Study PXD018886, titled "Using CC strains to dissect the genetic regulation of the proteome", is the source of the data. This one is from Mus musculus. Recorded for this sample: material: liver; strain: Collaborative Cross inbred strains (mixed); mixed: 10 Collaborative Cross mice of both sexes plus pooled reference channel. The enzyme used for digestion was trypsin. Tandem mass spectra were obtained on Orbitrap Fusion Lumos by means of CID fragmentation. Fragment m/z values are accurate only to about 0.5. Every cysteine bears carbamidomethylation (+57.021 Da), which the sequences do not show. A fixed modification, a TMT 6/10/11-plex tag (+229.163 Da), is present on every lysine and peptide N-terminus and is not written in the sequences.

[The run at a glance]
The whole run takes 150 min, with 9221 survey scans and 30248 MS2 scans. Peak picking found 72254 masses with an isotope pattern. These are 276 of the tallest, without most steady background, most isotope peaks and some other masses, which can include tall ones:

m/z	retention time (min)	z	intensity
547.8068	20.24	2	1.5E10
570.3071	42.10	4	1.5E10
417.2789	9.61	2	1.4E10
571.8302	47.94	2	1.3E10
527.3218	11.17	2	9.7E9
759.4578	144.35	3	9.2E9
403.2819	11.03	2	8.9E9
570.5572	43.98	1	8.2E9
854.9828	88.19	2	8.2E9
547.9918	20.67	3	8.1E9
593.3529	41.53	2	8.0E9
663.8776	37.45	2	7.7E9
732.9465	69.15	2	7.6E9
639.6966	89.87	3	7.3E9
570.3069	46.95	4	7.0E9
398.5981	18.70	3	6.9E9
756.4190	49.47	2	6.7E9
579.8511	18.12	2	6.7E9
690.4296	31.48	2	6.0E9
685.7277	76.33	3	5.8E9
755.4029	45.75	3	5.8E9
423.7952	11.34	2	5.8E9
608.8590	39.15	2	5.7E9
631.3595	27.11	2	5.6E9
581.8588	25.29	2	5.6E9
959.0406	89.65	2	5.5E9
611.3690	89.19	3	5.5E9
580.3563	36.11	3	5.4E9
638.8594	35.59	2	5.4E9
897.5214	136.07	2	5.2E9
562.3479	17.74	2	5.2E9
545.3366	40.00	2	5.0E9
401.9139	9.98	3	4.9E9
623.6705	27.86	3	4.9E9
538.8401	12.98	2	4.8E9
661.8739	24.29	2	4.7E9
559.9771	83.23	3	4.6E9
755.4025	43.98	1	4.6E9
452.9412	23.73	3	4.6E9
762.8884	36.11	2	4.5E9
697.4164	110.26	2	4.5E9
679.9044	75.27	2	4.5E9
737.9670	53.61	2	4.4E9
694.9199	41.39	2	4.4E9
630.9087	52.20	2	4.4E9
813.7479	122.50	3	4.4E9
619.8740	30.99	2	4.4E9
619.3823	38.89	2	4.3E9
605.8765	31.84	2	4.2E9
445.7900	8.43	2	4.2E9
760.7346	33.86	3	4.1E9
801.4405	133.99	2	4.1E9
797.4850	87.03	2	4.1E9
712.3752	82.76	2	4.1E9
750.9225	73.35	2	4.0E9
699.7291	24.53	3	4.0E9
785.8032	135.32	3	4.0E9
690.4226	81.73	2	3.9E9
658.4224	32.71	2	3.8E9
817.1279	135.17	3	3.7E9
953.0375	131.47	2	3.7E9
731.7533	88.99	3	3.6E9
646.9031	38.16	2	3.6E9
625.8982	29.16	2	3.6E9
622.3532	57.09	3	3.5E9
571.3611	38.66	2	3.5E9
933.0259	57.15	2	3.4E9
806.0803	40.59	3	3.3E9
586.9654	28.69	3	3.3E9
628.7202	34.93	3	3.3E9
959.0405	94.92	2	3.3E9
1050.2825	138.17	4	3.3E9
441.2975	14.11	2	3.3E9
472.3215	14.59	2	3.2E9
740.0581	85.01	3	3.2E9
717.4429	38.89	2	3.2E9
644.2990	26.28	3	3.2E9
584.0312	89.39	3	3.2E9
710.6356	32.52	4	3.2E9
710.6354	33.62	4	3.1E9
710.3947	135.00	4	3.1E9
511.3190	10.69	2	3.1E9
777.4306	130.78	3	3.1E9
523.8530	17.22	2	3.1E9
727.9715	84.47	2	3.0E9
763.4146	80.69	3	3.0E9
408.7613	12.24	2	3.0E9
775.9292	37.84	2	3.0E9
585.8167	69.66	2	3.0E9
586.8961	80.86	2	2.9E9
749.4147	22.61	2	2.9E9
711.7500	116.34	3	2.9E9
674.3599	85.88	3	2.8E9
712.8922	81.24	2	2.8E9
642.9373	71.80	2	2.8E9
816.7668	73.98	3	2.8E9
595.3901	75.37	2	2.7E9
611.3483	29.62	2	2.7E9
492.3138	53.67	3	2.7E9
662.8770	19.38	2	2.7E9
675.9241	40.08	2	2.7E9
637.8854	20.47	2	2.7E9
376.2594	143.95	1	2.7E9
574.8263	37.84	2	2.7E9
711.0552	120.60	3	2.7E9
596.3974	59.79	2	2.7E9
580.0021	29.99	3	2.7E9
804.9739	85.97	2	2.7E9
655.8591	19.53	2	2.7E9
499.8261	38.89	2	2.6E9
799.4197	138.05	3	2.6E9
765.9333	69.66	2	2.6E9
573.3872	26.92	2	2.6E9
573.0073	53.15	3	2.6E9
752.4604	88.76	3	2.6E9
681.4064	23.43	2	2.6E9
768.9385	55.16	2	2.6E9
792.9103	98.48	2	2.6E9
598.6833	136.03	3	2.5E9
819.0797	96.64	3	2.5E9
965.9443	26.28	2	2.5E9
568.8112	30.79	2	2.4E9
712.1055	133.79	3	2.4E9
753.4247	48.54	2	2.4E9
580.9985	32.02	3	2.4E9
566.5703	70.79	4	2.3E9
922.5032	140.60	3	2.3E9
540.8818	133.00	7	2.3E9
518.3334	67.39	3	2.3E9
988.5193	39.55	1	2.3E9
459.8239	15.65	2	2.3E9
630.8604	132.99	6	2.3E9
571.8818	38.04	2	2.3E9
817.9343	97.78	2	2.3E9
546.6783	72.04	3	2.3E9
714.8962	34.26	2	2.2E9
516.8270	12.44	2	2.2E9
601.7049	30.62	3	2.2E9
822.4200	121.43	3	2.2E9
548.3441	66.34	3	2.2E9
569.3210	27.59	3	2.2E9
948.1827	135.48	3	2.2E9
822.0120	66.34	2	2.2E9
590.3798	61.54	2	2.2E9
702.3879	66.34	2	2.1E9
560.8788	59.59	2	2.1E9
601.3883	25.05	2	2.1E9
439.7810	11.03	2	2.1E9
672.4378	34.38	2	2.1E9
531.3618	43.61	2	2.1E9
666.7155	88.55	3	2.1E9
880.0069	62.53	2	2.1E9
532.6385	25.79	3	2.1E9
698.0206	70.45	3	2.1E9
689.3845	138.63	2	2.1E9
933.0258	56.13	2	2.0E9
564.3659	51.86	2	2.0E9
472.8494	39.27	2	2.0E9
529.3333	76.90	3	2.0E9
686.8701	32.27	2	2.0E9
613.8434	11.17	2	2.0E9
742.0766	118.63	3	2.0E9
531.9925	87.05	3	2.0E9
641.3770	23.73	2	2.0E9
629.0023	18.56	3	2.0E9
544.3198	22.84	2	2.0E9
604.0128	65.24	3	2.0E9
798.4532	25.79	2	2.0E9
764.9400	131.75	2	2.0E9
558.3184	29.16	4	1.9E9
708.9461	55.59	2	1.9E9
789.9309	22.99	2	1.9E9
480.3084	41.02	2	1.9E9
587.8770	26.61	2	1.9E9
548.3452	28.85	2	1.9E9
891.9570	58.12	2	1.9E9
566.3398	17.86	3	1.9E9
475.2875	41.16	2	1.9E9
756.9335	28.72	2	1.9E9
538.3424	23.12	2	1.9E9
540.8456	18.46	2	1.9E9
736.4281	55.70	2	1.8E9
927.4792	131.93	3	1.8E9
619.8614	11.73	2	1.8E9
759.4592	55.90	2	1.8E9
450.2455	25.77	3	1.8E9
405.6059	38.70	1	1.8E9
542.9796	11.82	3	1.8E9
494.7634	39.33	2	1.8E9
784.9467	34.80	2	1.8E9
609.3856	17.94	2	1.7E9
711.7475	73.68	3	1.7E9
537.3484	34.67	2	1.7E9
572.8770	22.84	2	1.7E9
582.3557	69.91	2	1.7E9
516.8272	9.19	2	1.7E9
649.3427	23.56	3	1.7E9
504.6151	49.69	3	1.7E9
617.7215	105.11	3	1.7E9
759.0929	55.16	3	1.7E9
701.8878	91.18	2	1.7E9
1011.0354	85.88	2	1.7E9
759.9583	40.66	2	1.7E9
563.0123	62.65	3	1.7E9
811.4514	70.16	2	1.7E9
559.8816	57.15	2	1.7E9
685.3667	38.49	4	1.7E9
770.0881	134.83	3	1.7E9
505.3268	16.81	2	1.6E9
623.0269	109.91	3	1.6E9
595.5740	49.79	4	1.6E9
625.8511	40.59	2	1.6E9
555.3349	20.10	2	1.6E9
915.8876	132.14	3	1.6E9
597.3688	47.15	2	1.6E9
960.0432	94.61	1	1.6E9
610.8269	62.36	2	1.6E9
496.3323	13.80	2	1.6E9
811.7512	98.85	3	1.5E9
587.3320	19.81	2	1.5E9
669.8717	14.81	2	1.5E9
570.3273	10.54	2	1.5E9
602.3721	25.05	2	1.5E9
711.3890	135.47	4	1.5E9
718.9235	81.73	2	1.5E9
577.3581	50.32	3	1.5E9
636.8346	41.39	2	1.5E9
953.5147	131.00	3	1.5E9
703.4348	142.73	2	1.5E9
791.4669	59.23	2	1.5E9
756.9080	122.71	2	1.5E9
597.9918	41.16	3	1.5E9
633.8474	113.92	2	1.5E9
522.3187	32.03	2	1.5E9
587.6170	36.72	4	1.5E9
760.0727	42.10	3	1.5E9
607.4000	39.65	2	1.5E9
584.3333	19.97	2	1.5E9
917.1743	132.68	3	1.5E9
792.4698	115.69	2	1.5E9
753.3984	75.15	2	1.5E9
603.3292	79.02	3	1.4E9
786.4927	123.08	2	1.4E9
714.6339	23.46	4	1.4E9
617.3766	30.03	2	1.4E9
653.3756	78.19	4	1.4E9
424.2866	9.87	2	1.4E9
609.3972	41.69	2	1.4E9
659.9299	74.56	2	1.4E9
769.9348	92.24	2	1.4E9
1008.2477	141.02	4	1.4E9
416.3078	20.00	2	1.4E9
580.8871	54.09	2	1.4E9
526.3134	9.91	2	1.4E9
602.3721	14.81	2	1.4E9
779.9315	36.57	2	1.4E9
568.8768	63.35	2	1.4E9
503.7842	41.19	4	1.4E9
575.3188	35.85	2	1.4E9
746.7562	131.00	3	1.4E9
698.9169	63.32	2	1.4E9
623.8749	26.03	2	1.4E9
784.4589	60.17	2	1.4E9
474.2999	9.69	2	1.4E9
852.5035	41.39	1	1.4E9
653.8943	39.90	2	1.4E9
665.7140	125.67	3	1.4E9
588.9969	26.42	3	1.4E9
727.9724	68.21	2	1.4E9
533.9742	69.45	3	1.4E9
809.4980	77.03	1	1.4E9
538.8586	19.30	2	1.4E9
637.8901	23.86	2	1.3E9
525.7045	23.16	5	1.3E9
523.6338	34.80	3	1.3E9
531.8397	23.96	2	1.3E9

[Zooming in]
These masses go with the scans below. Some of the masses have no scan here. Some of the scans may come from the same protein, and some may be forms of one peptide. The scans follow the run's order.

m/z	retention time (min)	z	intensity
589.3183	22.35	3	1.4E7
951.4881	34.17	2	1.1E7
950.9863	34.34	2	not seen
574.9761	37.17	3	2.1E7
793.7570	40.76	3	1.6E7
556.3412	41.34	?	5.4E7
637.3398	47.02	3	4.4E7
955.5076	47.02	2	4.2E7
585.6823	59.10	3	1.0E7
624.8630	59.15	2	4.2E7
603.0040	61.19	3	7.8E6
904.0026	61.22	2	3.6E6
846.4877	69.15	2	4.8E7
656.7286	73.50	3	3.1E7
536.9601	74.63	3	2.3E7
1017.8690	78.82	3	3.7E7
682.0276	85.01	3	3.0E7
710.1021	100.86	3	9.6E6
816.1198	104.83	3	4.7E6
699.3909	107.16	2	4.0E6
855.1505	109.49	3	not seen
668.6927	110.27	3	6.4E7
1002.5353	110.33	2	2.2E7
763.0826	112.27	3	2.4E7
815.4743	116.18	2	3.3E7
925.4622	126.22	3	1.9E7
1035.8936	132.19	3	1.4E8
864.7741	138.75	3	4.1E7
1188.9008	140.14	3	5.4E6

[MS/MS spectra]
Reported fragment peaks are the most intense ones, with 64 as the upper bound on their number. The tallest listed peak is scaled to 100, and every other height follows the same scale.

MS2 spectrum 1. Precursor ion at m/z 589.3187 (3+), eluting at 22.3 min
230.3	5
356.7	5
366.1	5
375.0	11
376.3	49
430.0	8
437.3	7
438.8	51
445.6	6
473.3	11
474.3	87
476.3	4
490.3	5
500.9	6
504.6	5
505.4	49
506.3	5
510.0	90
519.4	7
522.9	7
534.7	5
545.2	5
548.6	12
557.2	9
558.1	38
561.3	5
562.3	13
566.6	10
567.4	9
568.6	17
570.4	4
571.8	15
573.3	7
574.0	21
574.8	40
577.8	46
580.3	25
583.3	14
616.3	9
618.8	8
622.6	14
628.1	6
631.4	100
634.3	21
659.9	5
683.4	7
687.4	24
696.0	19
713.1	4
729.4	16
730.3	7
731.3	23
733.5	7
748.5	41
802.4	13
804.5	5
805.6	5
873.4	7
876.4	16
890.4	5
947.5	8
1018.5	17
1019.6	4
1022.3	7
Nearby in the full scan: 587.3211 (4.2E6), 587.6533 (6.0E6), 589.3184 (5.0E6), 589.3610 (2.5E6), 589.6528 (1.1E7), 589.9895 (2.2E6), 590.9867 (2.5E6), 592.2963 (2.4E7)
Fragment ions:
mz,ion
375.0,y4++
376.3,y1
438.8,b6++
474.3,b7++
505.4,y2
506.3,y2 13C
510.0,b8++
519.4,y7++
558.1,b9-H2O++
566.6,b9++ or y8-H2O++
583.3,p-H2O+++
616.3,b4
622.6,b10-H2O++
631.4,b10++
634.3,y3
696.0,b11++
729.4,b5
731.3,y4-NH3
733.5,y11++
748.5,y4
802.4,y5-NH3
876.4,b6
890.4,y6
947.5,b7
1018.5,b8
1019.6,b8 13C
Candidate sequences:
1. AVESLM(+15.99)AANEEK	very strong
From: Liprin-beta-1 (Ppfibp1, Q8C8U0)

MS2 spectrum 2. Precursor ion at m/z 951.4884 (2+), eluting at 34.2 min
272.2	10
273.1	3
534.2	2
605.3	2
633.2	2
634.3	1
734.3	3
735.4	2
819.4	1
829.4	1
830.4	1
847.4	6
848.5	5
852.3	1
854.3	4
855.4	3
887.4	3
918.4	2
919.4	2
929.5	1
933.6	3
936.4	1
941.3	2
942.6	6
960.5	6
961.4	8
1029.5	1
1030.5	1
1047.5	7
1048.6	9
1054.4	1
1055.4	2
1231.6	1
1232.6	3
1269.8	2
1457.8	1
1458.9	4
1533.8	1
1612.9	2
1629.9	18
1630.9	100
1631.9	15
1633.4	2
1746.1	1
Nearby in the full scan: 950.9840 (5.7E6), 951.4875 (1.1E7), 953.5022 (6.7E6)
Fragment ions:
mz,ion
272.2,y2
534.2,b3
633.2,b4
734.3,b5
735.4,b5 13C
829.4,b6-H2O
847.4,b6
854.3,y8
941.3,y9
960.5,b7
1029.5,b8-H2O
1047.5,b8
1629.9,b14
Candidate sequences:
1. GSCVTLLSPSPEGDPR at M+1	very strong
From: Endoglin (Eng, Q63961)

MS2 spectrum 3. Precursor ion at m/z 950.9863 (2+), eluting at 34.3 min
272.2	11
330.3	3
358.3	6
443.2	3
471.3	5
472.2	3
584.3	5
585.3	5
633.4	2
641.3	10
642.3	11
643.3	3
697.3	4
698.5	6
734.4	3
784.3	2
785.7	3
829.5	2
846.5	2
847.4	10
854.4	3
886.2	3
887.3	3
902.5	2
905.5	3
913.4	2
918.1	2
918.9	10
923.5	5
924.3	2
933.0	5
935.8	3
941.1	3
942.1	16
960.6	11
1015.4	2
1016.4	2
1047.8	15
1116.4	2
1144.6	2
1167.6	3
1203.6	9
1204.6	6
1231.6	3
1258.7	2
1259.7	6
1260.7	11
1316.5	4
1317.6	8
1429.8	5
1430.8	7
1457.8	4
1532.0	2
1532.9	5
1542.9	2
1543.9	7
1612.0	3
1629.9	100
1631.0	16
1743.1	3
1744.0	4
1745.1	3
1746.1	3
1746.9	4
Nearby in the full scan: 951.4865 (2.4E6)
Fragment ions:
mz,ion
272.2,y2
471.3,y9++
584.3,y11++
633.4,b4
734.4,b5
829.5,b6-H2O
847.4,b6
854.4,y8
923.5,y9-H2O
924.3,y9-H2O 13C
942.1,p-H2O++
960.6,b7
1047.8,b8
1167.6,y11
1231.6,b10
1429.8,a12
1457.8,b12
1629.9,b14
1631.0,b14 13C
Candidate sequences:
1. GSCVTLLSPSPEGDPR	very strong
From: Endoglin (Eng, Q63961)

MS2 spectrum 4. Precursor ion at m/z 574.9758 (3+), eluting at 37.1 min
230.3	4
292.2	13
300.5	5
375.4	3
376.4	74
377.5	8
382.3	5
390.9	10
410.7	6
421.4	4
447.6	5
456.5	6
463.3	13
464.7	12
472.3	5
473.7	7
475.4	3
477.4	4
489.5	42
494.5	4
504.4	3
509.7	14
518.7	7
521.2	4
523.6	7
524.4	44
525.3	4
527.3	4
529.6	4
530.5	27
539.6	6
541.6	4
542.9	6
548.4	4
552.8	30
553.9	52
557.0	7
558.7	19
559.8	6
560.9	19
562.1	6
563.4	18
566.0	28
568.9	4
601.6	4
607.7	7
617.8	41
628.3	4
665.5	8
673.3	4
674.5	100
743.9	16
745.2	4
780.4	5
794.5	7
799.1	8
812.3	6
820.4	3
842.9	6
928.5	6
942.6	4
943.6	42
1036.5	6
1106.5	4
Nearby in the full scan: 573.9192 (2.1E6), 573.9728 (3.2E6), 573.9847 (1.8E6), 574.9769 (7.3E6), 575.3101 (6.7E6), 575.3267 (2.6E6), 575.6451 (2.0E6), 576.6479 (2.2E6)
Fragment ions:
mz,ion
376.4,y1
377.5,y1 13C
390.9,y4++
456.5,y5++
463.3,b7-H2O++
489.5,y2
548.4,y7++
553.9,b8++
617.8,y3 or b9++
628.3,b4
665.5,b10-H2O++
674.5,b10++
943.6,b7
1106.5,b8
Candidate sequences:
1. PADDPSMYQLK	very strong
From: Talin-2 (Tln2, Q71LX4)

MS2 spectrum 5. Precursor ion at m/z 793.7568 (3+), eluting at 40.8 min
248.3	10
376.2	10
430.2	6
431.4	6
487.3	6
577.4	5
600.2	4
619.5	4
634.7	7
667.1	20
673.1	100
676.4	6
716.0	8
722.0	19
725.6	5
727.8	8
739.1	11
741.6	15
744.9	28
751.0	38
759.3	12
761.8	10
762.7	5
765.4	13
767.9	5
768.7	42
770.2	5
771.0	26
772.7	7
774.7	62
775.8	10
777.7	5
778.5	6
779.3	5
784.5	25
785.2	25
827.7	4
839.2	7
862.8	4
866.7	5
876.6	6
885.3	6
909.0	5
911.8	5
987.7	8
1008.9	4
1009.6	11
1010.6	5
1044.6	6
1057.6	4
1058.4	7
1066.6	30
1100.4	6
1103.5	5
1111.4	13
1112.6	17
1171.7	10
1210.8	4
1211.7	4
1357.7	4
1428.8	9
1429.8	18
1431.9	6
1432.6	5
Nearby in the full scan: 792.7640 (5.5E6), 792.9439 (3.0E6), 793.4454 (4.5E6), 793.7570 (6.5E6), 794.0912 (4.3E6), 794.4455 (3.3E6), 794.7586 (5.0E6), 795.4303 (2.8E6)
Fragment ions: none
Candidate sequences: none found

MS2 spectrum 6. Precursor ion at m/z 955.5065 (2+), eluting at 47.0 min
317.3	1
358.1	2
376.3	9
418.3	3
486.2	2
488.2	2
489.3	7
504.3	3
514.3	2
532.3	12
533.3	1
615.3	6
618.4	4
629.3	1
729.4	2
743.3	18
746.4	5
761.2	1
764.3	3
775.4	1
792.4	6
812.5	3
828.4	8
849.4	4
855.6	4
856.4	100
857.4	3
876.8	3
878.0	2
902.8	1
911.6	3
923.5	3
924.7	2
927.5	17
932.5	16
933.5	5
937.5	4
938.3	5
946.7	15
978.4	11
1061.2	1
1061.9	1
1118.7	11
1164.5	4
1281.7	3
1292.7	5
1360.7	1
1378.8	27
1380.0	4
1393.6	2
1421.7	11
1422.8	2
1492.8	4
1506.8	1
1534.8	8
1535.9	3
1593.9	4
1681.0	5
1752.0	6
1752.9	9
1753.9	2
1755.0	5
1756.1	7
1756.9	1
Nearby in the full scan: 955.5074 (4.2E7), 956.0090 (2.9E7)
Fragment ions:
mz,ion
317.3,b1
376.3,y1
418.3,b2
489.3,y2
504.3,a3
514.3,b3-H2O
532.3,b3
533.3,b3 13C
618.4,y3
746.4,y4
764.3,a5
775.4,b5-NH3
792.4,b5
849.4,b6
932.5,y5
933.5,y5 13C
946.7,p-H2O++
978.4,b7
1118.7,y7
1164.5,b8
1281.7,y8
1292.7,b9
1360.7,y9-H2O
1378.8,y9
1380.0,y9 13C
1421.7,b10
1422.8,b10 13C
1492.8,y10
1534.8,b11
1535.9,b11 13C
1593.9,y11
Candidate sequences:
1. STNPYGEWQEIK	very strong
From: WW domain-binding protein 4 (Wbp4, Q61048)

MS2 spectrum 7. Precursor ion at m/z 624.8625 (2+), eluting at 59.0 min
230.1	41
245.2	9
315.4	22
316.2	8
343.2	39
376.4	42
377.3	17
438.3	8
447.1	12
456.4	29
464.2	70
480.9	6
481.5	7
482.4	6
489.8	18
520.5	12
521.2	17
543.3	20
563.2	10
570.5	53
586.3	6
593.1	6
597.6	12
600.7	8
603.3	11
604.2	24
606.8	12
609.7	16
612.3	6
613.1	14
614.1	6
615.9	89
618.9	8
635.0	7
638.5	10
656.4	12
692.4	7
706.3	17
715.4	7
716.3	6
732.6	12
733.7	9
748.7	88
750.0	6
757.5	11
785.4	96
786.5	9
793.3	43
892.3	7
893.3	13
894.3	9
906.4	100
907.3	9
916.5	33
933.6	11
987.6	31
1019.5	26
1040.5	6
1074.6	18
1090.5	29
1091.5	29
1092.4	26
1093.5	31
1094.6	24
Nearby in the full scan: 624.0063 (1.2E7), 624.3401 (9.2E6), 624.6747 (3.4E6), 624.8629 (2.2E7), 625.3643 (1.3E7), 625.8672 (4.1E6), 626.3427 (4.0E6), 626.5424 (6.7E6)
Fragment ions:
mz,ion
343.2,b1
438.3,b2-H2O
456.4,b2
464.2,y4
543.3,b3
593.1,y5
615.9,p-H2O++
638.5,b4-H2O
656.4,b4
706.3,y6
757.5,a5
785.4,b5
786.5,b5 13C
793.3,y7
906.4,y8
907.3,y8 13C
916.5,b6
987.6,b7
1074.6,b8
Candidate sequences:
1. ILSLEMASR	very strong
From: Small ribosomal subunit protein uS15m (Mrps15, Q9DC71)

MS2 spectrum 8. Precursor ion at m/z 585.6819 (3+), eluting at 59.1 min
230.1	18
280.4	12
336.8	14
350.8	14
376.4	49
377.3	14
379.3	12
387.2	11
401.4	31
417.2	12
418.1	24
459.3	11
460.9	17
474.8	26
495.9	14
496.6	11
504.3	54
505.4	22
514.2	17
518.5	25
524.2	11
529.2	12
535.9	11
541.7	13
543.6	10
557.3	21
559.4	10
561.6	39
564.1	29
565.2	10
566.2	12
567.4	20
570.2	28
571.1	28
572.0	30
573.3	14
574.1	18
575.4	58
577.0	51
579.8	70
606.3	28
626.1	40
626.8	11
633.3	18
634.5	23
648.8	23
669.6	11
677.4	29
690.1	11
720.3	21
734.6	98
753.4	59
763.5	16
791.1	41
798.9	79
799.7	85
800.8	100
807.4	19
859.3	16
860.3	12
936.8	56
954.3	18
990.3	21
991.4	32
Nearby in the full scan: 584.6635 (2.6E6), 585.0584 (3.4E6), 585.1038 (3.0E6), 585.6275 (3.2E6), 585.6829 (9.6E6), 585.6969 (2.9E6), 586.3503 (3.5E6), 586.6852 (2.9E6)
Fragment ions:
mz,ion
350.8,b2++
401.4,b3++
459.3,y4
474.8,b4++
518.5,b5++
559.4,a1
575.4,b6++
579.8,p-H2O+++
606.3,y5
648.8,b7++
677.4,b8++
720.3,y6
734.6,b9++
791.1,b10++
807.4,y7
954.3,y8
Candidate sequences:
1. KLTFSNFGNLR	very strong
From: Liprin-beta-1 (Ppfibp1, Q8C8U0)

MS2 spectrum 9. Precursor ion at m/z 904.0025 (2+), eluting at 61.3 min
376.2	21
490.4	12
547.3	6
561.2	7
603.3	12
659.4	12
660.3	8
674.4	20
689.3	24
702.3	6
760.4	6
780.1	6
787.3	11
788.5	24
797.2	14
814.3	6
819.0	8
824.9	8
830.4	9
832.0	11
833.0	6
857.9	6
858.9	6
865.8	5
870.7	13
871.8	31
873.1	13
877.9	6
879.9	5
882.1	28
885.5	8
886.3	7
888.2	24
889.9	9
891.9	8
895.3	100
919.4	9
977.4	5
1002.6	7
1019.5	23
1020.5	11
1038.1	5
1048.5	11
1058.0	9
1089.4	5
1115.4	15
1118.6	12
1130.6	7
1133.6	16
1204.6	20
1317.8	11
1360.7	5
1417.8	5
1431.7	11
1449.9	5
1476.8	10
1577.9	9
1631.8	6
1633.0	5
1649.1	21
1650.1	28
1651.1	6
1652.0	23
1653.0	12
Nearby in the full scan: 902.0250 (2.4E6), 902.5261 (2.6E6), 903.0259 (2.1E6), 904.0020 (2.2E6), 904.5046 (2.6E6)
Fragment ions:
mz,ion
376.2,y1
490.4,y2
561.2,b3
603.3,y3
674.4,y4
689.3,b4
760.4,a5
787.3,y5
788.5,b5
895.3,p-H2O++
919.4,b6
1019.5,y7
1115.4,b8-H2O
1118.6,y8
1133.6,b8
1204.6,b9
1317.8,b10
1360.7,y10
1417.8,y11
1431.7,b11
Candidate sequences:
1. CGNQVMTLALNK	very strong
From: Endoglin (Eng, Q63961)

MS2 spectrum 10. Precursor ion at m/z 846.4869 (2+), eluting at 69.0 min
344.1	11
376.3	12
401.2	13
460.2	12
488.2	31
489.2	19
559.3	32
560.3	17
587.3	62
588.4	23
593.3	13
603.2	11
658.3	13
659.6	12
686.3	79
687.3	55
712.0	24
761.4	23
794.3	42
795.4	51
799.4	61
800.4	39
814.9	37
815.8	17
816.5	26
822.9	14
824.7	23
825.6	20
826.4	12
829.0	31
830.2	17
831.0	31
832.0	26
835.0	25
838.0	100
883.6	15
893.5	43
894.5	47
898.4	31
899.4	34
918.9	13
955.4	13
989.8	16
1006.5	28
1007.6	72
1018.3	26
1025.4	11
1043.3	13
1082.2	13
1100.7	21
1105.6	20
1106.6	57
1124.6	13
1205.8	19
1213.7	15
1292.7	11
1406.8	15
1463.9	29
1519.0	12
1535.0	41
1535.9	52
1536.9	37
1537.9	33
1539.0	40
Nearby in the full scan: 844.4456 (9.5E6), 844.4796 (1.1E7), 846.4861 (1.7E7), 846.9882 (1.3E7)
Fragment ions:
mz,ion
344.1,b2
401.2,b3
460.2,a4
488.2,b4
559.3,a5
587.3,b5
588.4,b5 13C
658.3,a6
686.3,b6
794.3,y8
799.4,b7
800.4,b7 13C
893.5,y9
898.4,b8
955.4,b9
1006.5,y10
1105.6,y11
Candidate sequences:
1. GGGSVVIVGSVAGFTR	very strong
From: Dehydrogenase/reductase SDR family member 4 (Dhrs4, Q99LB2)

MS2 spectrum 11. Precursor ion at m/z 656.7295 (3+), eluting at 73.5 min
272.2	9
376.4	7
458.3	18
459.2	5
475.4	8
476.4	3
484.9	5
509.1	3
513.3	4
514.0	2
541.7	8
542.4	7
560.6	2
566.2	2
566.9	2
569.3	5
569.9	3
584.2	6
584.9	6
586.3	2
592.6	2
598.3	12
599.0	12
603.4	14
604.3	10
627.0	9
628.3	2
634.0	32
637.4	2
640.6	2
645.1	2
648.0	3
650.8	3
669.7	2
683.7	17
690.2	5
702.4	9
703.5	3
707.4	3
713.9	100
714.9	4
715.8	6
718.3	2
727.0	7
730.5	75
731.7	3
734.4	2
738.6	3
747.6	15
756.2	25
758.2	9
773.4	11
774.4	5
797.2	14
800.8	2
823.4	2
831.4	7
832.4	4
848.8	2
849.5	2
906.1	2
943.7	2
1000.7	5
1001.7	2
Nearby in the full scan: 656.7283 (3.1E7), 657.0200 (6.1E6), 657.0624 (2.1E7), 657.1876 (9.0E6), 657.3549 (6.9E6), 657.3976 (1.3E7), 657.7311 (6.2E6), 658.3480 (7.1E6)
Fragment ions:
mz,ion
376.4,y1
458.3,b2
459.2,b2 13C
475.4,y2
476.4,y2 13C
484.9,b6++
513.3,b7++
541.7,b8++
569.3,y9++
598.3,b9++
603.4,y3
634.0,b10++
683.7,b11++
702.4,y4
703.5,y4 13C
707.4,y11++
747.6,b12++
756.2,y12++
773.4,y5
774.4,y5 13C
797.2,b13++
831.4,b5
832.4,b5 13C
943.7,y7
1000.7,y8
1001.7,y8 13C
Candidate sequences:
1. LDPYLHGGIAVQVK	very strong
From: Ubiquitin-like modifier-activating enzyme 6 (Uba6, Q8C7R4)

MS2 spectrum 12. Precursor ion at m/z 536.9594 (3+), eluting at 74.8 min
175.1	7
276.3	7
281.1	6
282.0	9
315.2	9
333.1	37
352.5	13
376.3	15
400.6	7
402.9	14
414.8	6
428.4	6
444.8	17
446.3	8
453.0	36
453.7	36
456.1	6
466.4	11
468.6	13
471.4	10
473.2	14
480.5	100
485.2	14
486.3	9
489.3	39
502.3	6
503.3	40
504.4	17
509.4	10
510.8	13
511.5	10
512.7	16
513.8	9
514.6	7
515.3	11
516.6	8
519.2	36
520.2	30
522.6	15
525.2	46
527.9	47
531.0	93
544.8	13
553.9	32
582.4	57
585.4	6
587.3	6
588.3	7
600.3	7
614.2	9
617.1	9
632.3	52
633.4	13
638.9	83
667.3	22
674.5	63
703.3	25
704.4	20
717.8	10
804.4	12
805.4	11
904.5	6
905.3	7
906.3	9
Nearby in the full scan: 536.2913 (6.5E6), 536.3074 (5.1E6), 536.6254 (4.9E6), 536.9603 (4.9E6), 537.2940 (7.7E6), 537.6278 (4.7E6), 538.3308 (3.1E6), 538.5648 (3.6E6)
Fragment ions:
mz,ion
175.1,y1
276.3,y2
333.1,y3
352.5,y7++
402.9,y8++
444.8,b6-H2O++
453.7,b6++
468.6,y9++
480.5,b7-H2O++
489.3,b7++
503.3,y5
504.4,y5 13C
525.2,y10++
531.0,p-H2O+++
544.8,b8-H2O++
553.9,b8++
582.4,b9++
617.1,y12++
632.3,y6
633.4,y6 13C
638.9,b10++
667.3,b11++
674.5,b4
703.3,y7
717.8,b12++
804.4,y8
Candidate sequences:
1. FSPLMTAEGLGTR	very strong
From: Pyridoxal-dependent decarboxylase domain-containing protein 1 (Pdxdc1, Q99K01)

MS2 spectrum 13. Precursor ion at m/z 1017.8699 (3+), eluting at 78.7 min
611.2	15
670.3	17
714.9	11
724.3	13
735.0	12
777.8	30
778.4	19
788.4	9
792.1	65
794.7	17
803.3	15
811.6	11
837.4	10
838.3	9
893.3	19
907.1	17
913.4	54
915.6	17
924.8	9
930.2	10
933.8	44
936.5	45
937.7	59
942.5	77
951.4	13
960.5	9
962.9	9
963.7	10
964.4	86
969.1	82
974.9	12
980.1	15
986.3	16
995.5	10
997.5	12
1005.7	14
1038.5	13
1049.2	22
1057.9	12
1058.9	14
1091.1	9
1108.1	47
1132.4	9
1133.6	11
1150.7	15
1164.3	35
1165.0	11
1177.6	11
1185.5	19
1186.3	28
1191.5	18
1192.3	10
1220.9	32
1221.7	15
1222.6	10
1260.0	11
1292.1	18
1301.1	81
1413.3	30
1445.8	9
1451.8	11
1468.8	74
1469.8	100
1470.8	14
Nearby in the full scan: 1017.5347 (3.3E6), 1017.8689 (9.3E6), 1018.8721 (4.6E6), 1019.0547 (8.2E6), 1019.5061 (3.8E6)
Fragment ions: none
Candidate sequences: none found

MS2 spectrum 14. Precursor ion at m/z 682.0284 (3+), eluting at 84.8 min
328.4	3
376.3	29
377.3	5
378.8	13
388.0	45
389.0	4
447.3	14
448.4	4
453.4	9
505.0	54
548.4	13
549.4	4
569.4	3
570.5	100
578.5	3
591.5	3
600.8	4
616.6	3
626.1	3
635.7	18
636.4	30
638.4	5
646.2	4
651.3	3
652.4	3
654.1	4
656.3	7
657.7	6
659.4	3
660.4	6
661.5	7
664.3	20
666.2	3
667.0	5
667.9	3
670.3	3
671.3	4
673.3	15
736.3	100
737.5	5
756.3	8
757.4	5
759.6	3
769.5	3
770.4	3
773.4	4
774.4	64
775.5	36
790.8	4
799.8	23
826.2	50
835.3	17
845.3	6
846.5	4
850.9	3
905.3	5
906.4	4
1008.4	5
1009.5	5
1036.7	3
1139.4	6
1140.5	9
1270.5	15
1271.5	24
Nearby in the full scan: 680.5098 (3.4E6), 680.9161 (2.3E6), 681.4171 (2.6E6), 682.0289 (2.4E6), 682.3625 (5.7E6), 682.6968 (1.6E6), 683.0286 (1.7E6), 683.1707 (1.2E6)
Fragment ions:
mz,ion
376.3,y1
377.3,y1 13C
388.0,y5++
447.3,y2
448.4,y2 13C
453.4,y6++
505.0,b6++
548.4,y3
549.4,y3 13C
570.5,b7++
635.7,b8++
659.4,y4-H2O
774.4,y5
775.5,y5 13C
799.8,b11++
835.3,b12++
1008.4,b6
1139.4,b7
1270.5,b8
Candidate sequences:
1. TQCILYMMPETAK	very strong
From: Glycine N-acyltransferase-like protein (Gm4952, Q5FW57)

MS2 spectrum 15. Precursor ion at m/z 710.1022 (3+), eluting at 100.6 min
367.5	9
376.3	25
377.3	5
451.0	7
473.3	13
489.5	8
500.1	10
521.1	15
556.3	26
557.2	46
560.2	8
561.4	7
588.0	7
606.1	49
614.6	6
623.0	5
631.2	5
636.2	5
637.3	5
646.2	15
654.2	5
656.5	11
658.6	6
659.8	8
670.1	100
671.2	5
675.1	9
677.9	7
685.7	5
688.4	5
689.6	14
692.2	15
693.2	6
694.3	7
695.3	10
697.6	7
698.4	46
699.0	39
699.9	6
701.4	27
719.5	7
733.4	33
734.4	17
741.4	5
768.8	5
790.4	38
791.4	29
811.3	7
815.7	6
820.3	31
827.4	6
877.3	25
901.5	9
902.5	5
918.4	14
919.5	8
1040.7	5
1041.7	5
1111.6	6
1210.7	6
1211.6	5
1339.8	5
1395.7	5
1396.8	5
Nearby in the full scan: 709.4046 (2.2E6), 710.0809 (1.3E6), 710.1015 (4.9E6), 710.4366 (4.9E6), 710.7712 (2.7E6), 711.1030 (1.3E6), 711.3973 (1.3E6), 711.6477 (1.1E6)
Fragment ions:
mz,ion
367.5,y4++
376.3,y1
377.3,y1 13C
489.5,y2
521.1,b7++
556.3,b8++
606.1,b9++
636.2,y3
670.1,b10++
689.6,b11-H2O++
698.4,b11++
701.4,y11++
733.4,y4
734.4,y4 13C
790.4,y5
820.3,b13++
877.3,b14++
901.5,y6-NH3
902.5,y6-NH3 13C
918.4,y6
919.5,y6 13C
1040.7,b7
1111.6,b8
1210.7,b9
1211.6,b9 13C
1395.7,b11
1396.8,b11 13C
Candidate sequences:
1. RVEIEAIAVQGPFIK	very strong
From: 2-iminobutanoate/2-iminopropanoate deaminase (Rida, P52760)

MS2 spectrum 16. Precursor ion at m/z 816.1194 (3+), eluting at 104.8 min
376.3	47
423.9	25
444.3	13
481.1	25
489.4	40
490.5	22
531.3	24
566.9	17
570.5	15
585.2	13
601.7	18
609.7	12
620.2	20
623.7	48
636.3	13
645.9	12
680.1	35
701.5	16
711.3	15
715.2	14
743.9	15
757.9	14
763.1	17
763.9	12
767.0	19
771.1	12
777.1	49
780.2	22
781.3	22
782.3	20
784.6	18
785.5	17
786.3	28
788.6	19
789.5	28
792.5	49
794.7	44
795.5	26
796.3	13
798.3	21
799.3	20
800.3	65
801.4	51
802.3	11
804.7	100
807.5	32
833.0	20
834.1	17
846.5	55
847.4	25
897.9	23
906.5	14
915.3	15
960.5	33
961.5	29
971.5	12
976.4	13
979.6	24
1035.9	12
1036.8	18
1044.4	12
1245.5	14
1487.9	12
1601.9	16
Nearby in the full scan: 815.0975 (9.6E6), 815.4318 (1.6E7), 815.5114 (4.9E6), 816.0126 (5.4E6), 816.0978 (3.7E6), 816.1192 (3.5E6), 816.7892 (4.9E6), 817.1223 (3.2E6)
Fragment ions:
mz,ion
376.3,y1
423.9,y5++
444.3,b2
489.4,y2
531.3,b3
566.9,b8++
601.7,y8++
623.7,b9++
636.3,y3
680.1,b10++
743.9,b11++
846.5,y5
847.4,y5 13C
906.5,b14++
960.5,y6
979.6,b15++
1035.9,b16++
1245.5,b9
Candidate sequences:
1. TISPQNM(+15.99)DILQNPLM(+15.99)IK	very strong
From: Alpha-N-acetylgalactosaminidase (Naga, Q9QWR8)

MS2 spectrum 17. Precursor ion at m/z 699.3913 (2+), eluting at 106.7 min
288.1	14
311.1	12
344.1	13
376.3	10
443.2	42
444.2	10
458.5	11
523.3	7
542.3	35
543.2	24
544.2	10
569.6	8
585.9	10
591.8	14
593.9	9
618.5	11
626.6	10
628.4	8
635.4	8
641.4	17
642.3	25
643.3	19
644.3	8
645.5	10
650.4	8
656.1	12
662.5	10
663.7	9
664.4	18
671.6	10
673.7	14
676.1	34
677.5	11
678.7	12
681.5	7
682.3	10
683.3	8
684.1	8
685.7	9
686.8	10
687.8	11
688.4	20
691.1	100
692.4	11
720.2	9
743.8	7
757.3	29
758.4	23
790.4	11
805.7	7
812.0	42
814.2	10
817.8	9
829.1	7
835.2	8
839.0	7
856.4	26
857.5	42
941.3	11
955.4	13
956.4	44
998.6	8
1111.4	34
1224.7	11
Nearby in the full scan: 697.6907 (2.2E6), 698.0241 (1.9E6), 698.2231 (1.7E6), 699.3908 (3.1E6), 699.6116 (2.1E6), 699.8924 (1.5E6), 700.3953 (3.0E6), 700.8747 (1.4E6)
Fragment ions:
mz,ion
591.8,b3
678.7,b4
Candidate sequences:
1. LTFSNFGNLR	strong
From: Liprin-beta-1 (Ppfibp1, Q8C8U0)

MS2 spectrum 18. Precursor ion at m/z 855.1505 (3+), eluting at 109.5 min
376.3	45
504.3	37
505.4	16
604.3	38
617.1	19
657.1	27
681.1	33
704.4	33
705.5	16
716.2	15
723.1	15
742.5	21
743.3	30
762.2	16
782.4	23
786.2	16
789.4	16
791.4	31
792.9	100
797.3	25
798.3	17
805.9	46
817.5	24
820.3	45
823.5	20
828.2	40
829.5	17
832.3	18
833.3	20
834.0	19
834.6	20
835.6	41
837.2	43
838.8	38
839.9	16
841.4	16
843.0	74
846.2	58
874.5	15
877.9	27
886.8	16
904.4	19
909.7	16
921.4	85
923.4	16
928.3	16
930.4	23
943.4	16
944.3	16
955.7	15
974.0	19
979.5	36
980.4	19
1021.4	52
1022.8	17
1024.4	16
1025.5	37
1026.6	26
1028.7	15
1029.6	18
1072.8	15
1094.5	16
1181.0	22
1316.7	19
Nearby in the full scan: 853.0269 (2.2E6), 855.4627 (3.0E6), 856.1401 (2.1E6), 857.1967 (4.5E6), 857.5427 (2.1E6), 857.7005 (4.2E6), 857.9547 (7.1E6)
Fragment ions:
mz,ion
376.3,y1
504.3,y2
505.4,y2 13C
704.4,y4
705.5,y4 13C
743.3,b3
805.9,b12++
833.3,y13++
930.4,b14++
974.0,b15++
1094.5,b17++
Candidate sequences:
1. GKVVGNTTSGSYSYSIQK	weak

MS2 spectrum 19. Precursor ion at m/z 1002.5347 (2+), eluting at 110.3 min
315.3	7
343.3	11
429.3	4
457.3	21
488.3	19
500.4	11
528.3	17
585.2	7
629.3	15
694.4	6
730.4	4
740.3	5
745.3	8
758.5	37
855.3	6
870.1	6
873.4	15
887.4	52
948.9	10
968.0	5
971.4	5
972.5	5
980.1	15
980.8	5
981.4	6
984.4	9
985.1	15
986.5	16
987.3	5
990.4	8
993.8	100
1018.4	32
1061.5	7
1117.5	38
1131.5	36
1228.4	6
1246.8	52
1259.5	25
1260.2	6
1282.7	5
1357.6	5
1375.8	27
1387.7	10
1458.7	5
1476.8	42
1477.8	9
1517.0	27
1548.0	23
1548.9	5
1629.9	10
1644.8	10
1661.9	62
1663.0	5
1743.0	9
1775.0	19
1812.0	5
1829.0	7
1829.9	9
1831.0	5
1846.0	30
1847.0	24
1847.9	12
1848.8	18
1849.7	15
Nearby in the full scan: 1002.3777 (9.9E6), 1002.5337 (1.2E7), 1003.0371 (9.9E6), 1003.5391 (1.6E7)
Fragment ions:
mz,ion
315.3,a1
343.3,b1
429.3,a2
457.3,b2
488.3,y4
500.4,a3
528.3,b3
629.3,b4
730.4,a5
740.3,b5-H2O
745.3,y6
758.5,b5
855.3,y7-H2O
873.4,y7
887.4,b6
986.5,y8
987.3,y8 13C
990.4,a7
993.8,p-H2O++
1018.4,b7
1117.5,y9
1131.5,b8
1228.4,y10-H2O
1246.8,y10
1259.5,b9
1357.6,y11-H2O
1375.8,y11
1387.7,b10
1458.7,y12-H2O
1476.8,y12
1477.8,y12 13C
1548.0,y13
1548.9,y13 13C
1629.9,b12
1644.8,y14-NH3
1661.9,y14
1663.0,y14 13C
1743.0,b13
1812.0,b14-H2O
1829.9,b14
1831.0,b14 13C
Candidate sequences:
1. LNATEEMLQQELLSR	very strong
From: Liprin-beta-1 (Ppfibp1, Q8C8U0)

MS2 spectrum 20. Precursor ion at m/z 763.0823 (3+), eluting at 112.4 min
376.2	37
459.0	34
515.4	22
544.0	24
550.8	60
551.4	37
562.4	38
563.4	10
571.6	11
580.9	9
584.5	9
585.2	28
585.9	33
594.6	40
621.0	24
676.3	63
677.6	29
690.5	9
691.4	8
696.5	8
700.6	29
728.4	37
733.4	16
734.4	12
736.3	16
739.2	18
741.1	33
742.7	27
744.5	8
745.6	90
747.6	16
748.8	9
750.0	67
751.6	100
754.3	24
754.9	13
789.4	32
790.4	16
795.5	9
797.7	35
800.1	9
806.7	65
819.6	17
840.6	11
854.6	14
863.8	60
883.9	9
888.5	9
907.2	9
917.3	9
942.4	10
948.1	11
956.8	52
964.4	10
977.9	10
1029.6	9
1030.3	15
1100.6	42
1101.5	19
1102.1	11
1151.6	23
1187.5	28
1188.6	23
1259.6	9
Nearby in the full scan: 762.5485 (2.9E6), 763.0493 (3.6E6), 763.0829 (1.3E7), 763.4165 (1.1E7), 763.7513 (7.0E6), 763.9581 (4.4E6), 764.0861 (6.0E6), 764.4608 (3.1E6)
Fragment ions:
mz,ion
376.2,y1
515.4,b6++
544.0,b7++
550.8,y7++
562.4,y2
563.4,y2 13C
585.2,b8-H2O++
594.6,b8++
676.3,y3
700.6,b10++
750.0,b11++
789.4,y4
790.4,y4 13C
806.7,b12++
863.8,b13++
888.5,y5
956.8,b14++
1029.6,b6
1100.6,y7
1101.5,y7 13C
1187.5,b8
1188.6,b8 13C
Candidate sequences:
1. HCLEFLGTPDVINWK	very strong
From: Glycine N-acyltransferase-like protein (Gm4952, Q5FW57)

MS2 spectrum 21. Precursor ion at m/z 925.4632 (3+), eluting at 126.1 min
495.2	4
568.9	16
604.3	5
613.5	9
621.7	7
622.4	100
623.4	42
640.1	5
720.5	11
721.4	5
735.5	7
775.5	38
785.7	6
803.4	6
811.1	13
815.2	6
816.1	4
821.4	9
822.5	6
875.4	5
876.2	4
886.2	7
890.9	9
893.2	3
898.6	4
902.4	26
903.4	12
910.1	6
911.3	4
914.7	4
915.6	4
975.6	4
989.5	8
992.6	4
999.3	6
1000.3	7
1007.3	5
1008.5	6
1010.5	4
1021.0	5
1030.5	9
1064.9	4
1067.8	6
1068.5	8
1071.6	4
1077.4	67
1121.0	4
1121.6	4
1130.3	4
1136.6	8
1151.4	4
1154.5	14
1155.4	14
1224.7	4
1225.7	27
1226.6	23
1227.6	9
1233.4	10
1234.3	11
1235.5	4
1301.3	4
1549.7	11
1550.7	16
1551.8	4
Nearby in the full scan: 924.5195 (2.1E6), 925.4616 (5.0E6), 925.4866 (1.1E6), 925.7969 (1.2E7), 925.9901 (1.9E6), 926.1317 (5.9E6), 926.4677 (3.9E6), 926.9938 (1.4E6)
Fragment ions:
mz,ion
604.3,y6-H2O
613.5,b9++
622.4,y6
623.4,y6 13C
720.5,b4
721.4,b4 13C
735.5,y7
775.5,y15++
811.1,y16++
821.4,b5
822.5,b5 13C
898.6,b15++
989.5,b7-H2O
1077.4,b18++
1136.6,b8-H2O
1154.5,b8 or b20++
1225.7,b9
1226.6,b9 13C
1549.7,y15
Candidate sequences:
1. YVDLTVSFAPDADGDEDLPGPPVR	strong
From: Ubiquitin-like modifier-activating enzyme 6 (Uba6, Q8C7R4)

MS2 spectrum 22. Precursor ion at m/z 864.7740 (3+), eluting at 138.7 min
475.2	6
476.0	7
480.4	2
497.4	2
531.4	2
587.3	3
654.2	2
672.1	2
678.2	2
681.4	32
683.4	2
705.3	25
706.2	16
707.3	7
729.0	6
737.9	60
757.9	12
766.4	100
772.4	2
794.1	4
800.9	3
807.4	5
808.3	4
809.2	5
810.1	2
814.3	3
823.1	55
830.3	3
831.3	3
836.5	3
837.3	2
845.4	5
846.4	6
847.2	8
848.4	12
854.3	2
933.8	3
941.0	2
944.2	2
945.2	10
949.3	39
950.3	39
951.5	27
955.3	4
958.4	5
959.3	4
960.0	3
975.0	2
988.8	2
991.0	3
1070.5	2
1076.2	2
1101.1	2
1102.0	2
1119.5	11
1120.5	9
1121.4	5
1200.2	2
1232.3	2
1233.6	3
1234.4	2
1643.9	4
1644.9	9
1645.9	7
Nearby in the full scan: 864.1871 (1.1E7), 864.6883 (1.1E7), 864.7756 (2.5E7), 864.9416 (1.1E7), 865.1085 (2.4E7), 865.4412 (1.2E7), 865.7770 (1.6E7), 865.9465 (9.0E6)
Fragment ions:
mz,ion
475.2,y7++
497.4,b3
705.3,y5
737.9,y12++
845.4,b6
949.3,y7
958.4,b7
959.3,b7 13C
1119.5,y9
1120.5,y9 13C
1643.9,b13
Candidate sequences:
1. PGLGQYLCNQLGLPFPCLCR	strong
From: Pyridoxal-dependent decarboxylase domain-containing protein 1 (Pdxdc1, Q99K01)

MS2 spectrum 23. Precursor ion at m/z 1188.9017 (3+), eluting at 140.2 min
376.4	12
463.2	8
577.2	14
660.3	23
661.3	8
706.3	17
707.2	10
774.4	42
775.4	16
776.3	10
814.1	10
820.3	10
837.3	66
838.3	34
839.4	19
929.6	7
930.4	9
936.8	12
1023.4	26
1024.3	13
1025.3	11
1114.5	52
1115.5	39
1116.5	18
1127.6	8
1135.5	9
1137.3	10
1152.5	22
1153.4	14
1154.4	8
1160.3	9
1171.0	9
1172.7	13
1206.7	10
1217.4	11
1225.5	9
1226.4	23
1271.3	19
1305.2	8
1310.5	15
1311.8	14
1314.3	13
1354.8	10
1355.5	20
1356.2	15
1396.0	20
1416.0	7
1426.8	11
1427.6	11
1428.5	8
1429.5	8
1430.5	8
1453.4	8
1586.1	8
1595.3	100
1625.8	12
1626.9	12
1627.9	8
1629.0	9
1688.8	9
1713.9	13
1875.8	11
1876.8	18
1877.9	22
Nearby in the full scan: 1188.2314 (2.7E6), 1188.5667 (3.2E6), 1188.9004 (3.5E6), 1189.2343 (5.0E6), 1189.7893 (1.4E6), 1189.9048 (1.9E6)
Fragment ions:
mz,ion
376.4,y1
463.2,y2
577.2,y3
660.3,b4
661.3,b4 13C
706.3,y4
707.2,y4 13C
774.4,b5
775.4,b5 13C
820.3,y5-NH3
837.3,y5
838.3,y5 13C
929.6,b15-H2O++
1023.4,y7
1024.3,y7 13C
1114.5,b8
1115.5,b8 13C
1135.5,y8-NH3
1152.5,y8
1153.4,y8 13C
1225.5,y19++
1305.2,b21-H2O++
1310.5,b10
1314.3,b21++
1354.8,b22-H2O++
1429.5,b23++
1625.8,b13
1626.9,b13 13C
1875.8,b15
Candidate sequences:
1. GMLENPNEPVSDLSYFDCIESVMENSK at M+2	moderate
2. GMLENPN(+0.98)EPVSDLSYFDCIESVMENSK at M+1	very weak
3. GMLEN(+0.98)PNEPVSDLSYFDCIESVMENSK at M+1	very weak
The extra dalton could be deamidation or an isotope peak.
From: Talin-2 (Tln2, Q71LX4)

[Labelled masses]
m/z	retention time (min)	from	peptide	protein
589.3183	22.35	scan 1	AVESLM(+15.99)AANEEK	Ppfibp1
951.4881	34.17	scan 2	GSCVTLLSPSPEGDPR at M+1	Eng
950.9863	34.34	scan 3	GSCVTLLSPSPEGDPR	Eng
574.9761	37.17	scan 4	PADDPSMYQLK	Tln2
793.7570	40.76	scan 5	unassigned	-
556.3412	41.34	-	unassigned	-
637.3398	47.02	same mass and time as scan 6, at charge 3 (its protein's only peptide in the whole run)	STNPYGEWQEIK	Wbp4 (rests on one peptide)
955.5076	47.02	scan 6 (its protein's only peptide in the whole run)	STNPYGEWQEIK	Wbp4 (rests on one peptide)
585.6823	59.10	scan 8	KLTFSNFGNLR	Ppfibp1
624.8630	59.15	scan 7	ILSLEMASR	Mrps15
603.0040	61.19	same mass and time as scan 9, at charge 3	CGNQVMTLALNK	Eng
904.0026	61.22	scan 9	CGNQVMTLALNK	Eng
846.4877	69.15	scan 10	GGGSVVIVGSVAGFTR	Dhrs4
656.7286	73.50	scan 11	LDPYLHGGIAVQVK	Uba6
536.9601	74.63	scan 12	FSPLMTAEGLGTR	Pdxdc1
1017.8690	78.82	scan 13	unassigned	-
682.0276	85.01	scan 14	TQCILYMMPETAK	Gm4952
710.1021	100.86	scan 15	RVEIEAIAVQGPFIK	Rida
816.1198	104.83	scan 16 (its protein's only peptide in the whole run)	TISPQNM(+15.99)DILQNPLM(+15.99)IK	Naga (rests on one peptide)
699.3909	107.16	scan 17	LTFSNFGNLR	Ppfibp1
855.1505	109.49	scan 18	GKVVGNTTSGSYSYSIQK (uncertain)	-
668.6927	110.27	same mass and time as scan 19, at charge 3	LNATEEMLQQELLSR	Ppfibp1
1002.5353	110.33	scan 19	LNATEEMLQQELLSR	Ppfibp1
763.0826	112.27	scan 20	HCLEFLGTPDVINWK	Gm4952
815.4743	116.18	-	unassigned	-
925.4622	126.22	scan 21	YVDLTVSFAPDADGDEDLPGPPVR	Uba6
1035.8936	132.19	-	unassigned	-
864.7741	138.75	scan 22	PGLGQYLCNQLGLPFPCLCR	Pdxdc1
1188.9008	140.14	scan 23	GMLENPNEPVSDLSYFDCIESVMENSK at M+2 (uncertain)	Tln2

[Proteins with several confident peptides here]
- Scans 1, 8, 17 and 19: 4 peptides of Liprin-beta-1 (Ppfibp1, Q8C8U0). These scans cover residues 148-162, 280-291 and 863-873 of its 969 residues.
- Scans 2, 3 and 9: 2 peptides of Endoglin (Eng, Q63961). These scans cover residues 363-374 and 514-529 of its 653 residues.
- Scans 4 and 23: 2 peptides of Talin-2 (Tln2, Q71LX4). These scans cover residues 1378-1404 and 2017-2027 of its 2375 residues.
- Scans 11 and 21: 2 peptides of Ubiquitin-like modifier-activating enzyme 6 (Uba6, Q8C7R4). These scans cover residues 279-292 and 1021-1044 of its 1053 residues.
- Scans 12 and 22: 2 peptides of Pyridoxal-dependent decarboxylase domain-containing protein 1 (Pdxdc1, Q99K01). These scans cover residues 184-203 and 459-471 of its 787 residues.
- Scans 14 and 20: 2 peptides of Glycine N-acyltransferase-like protein (Gm4952, Q5FW57). These scans cover residues 84-98 and 128-140 of its 296 residues.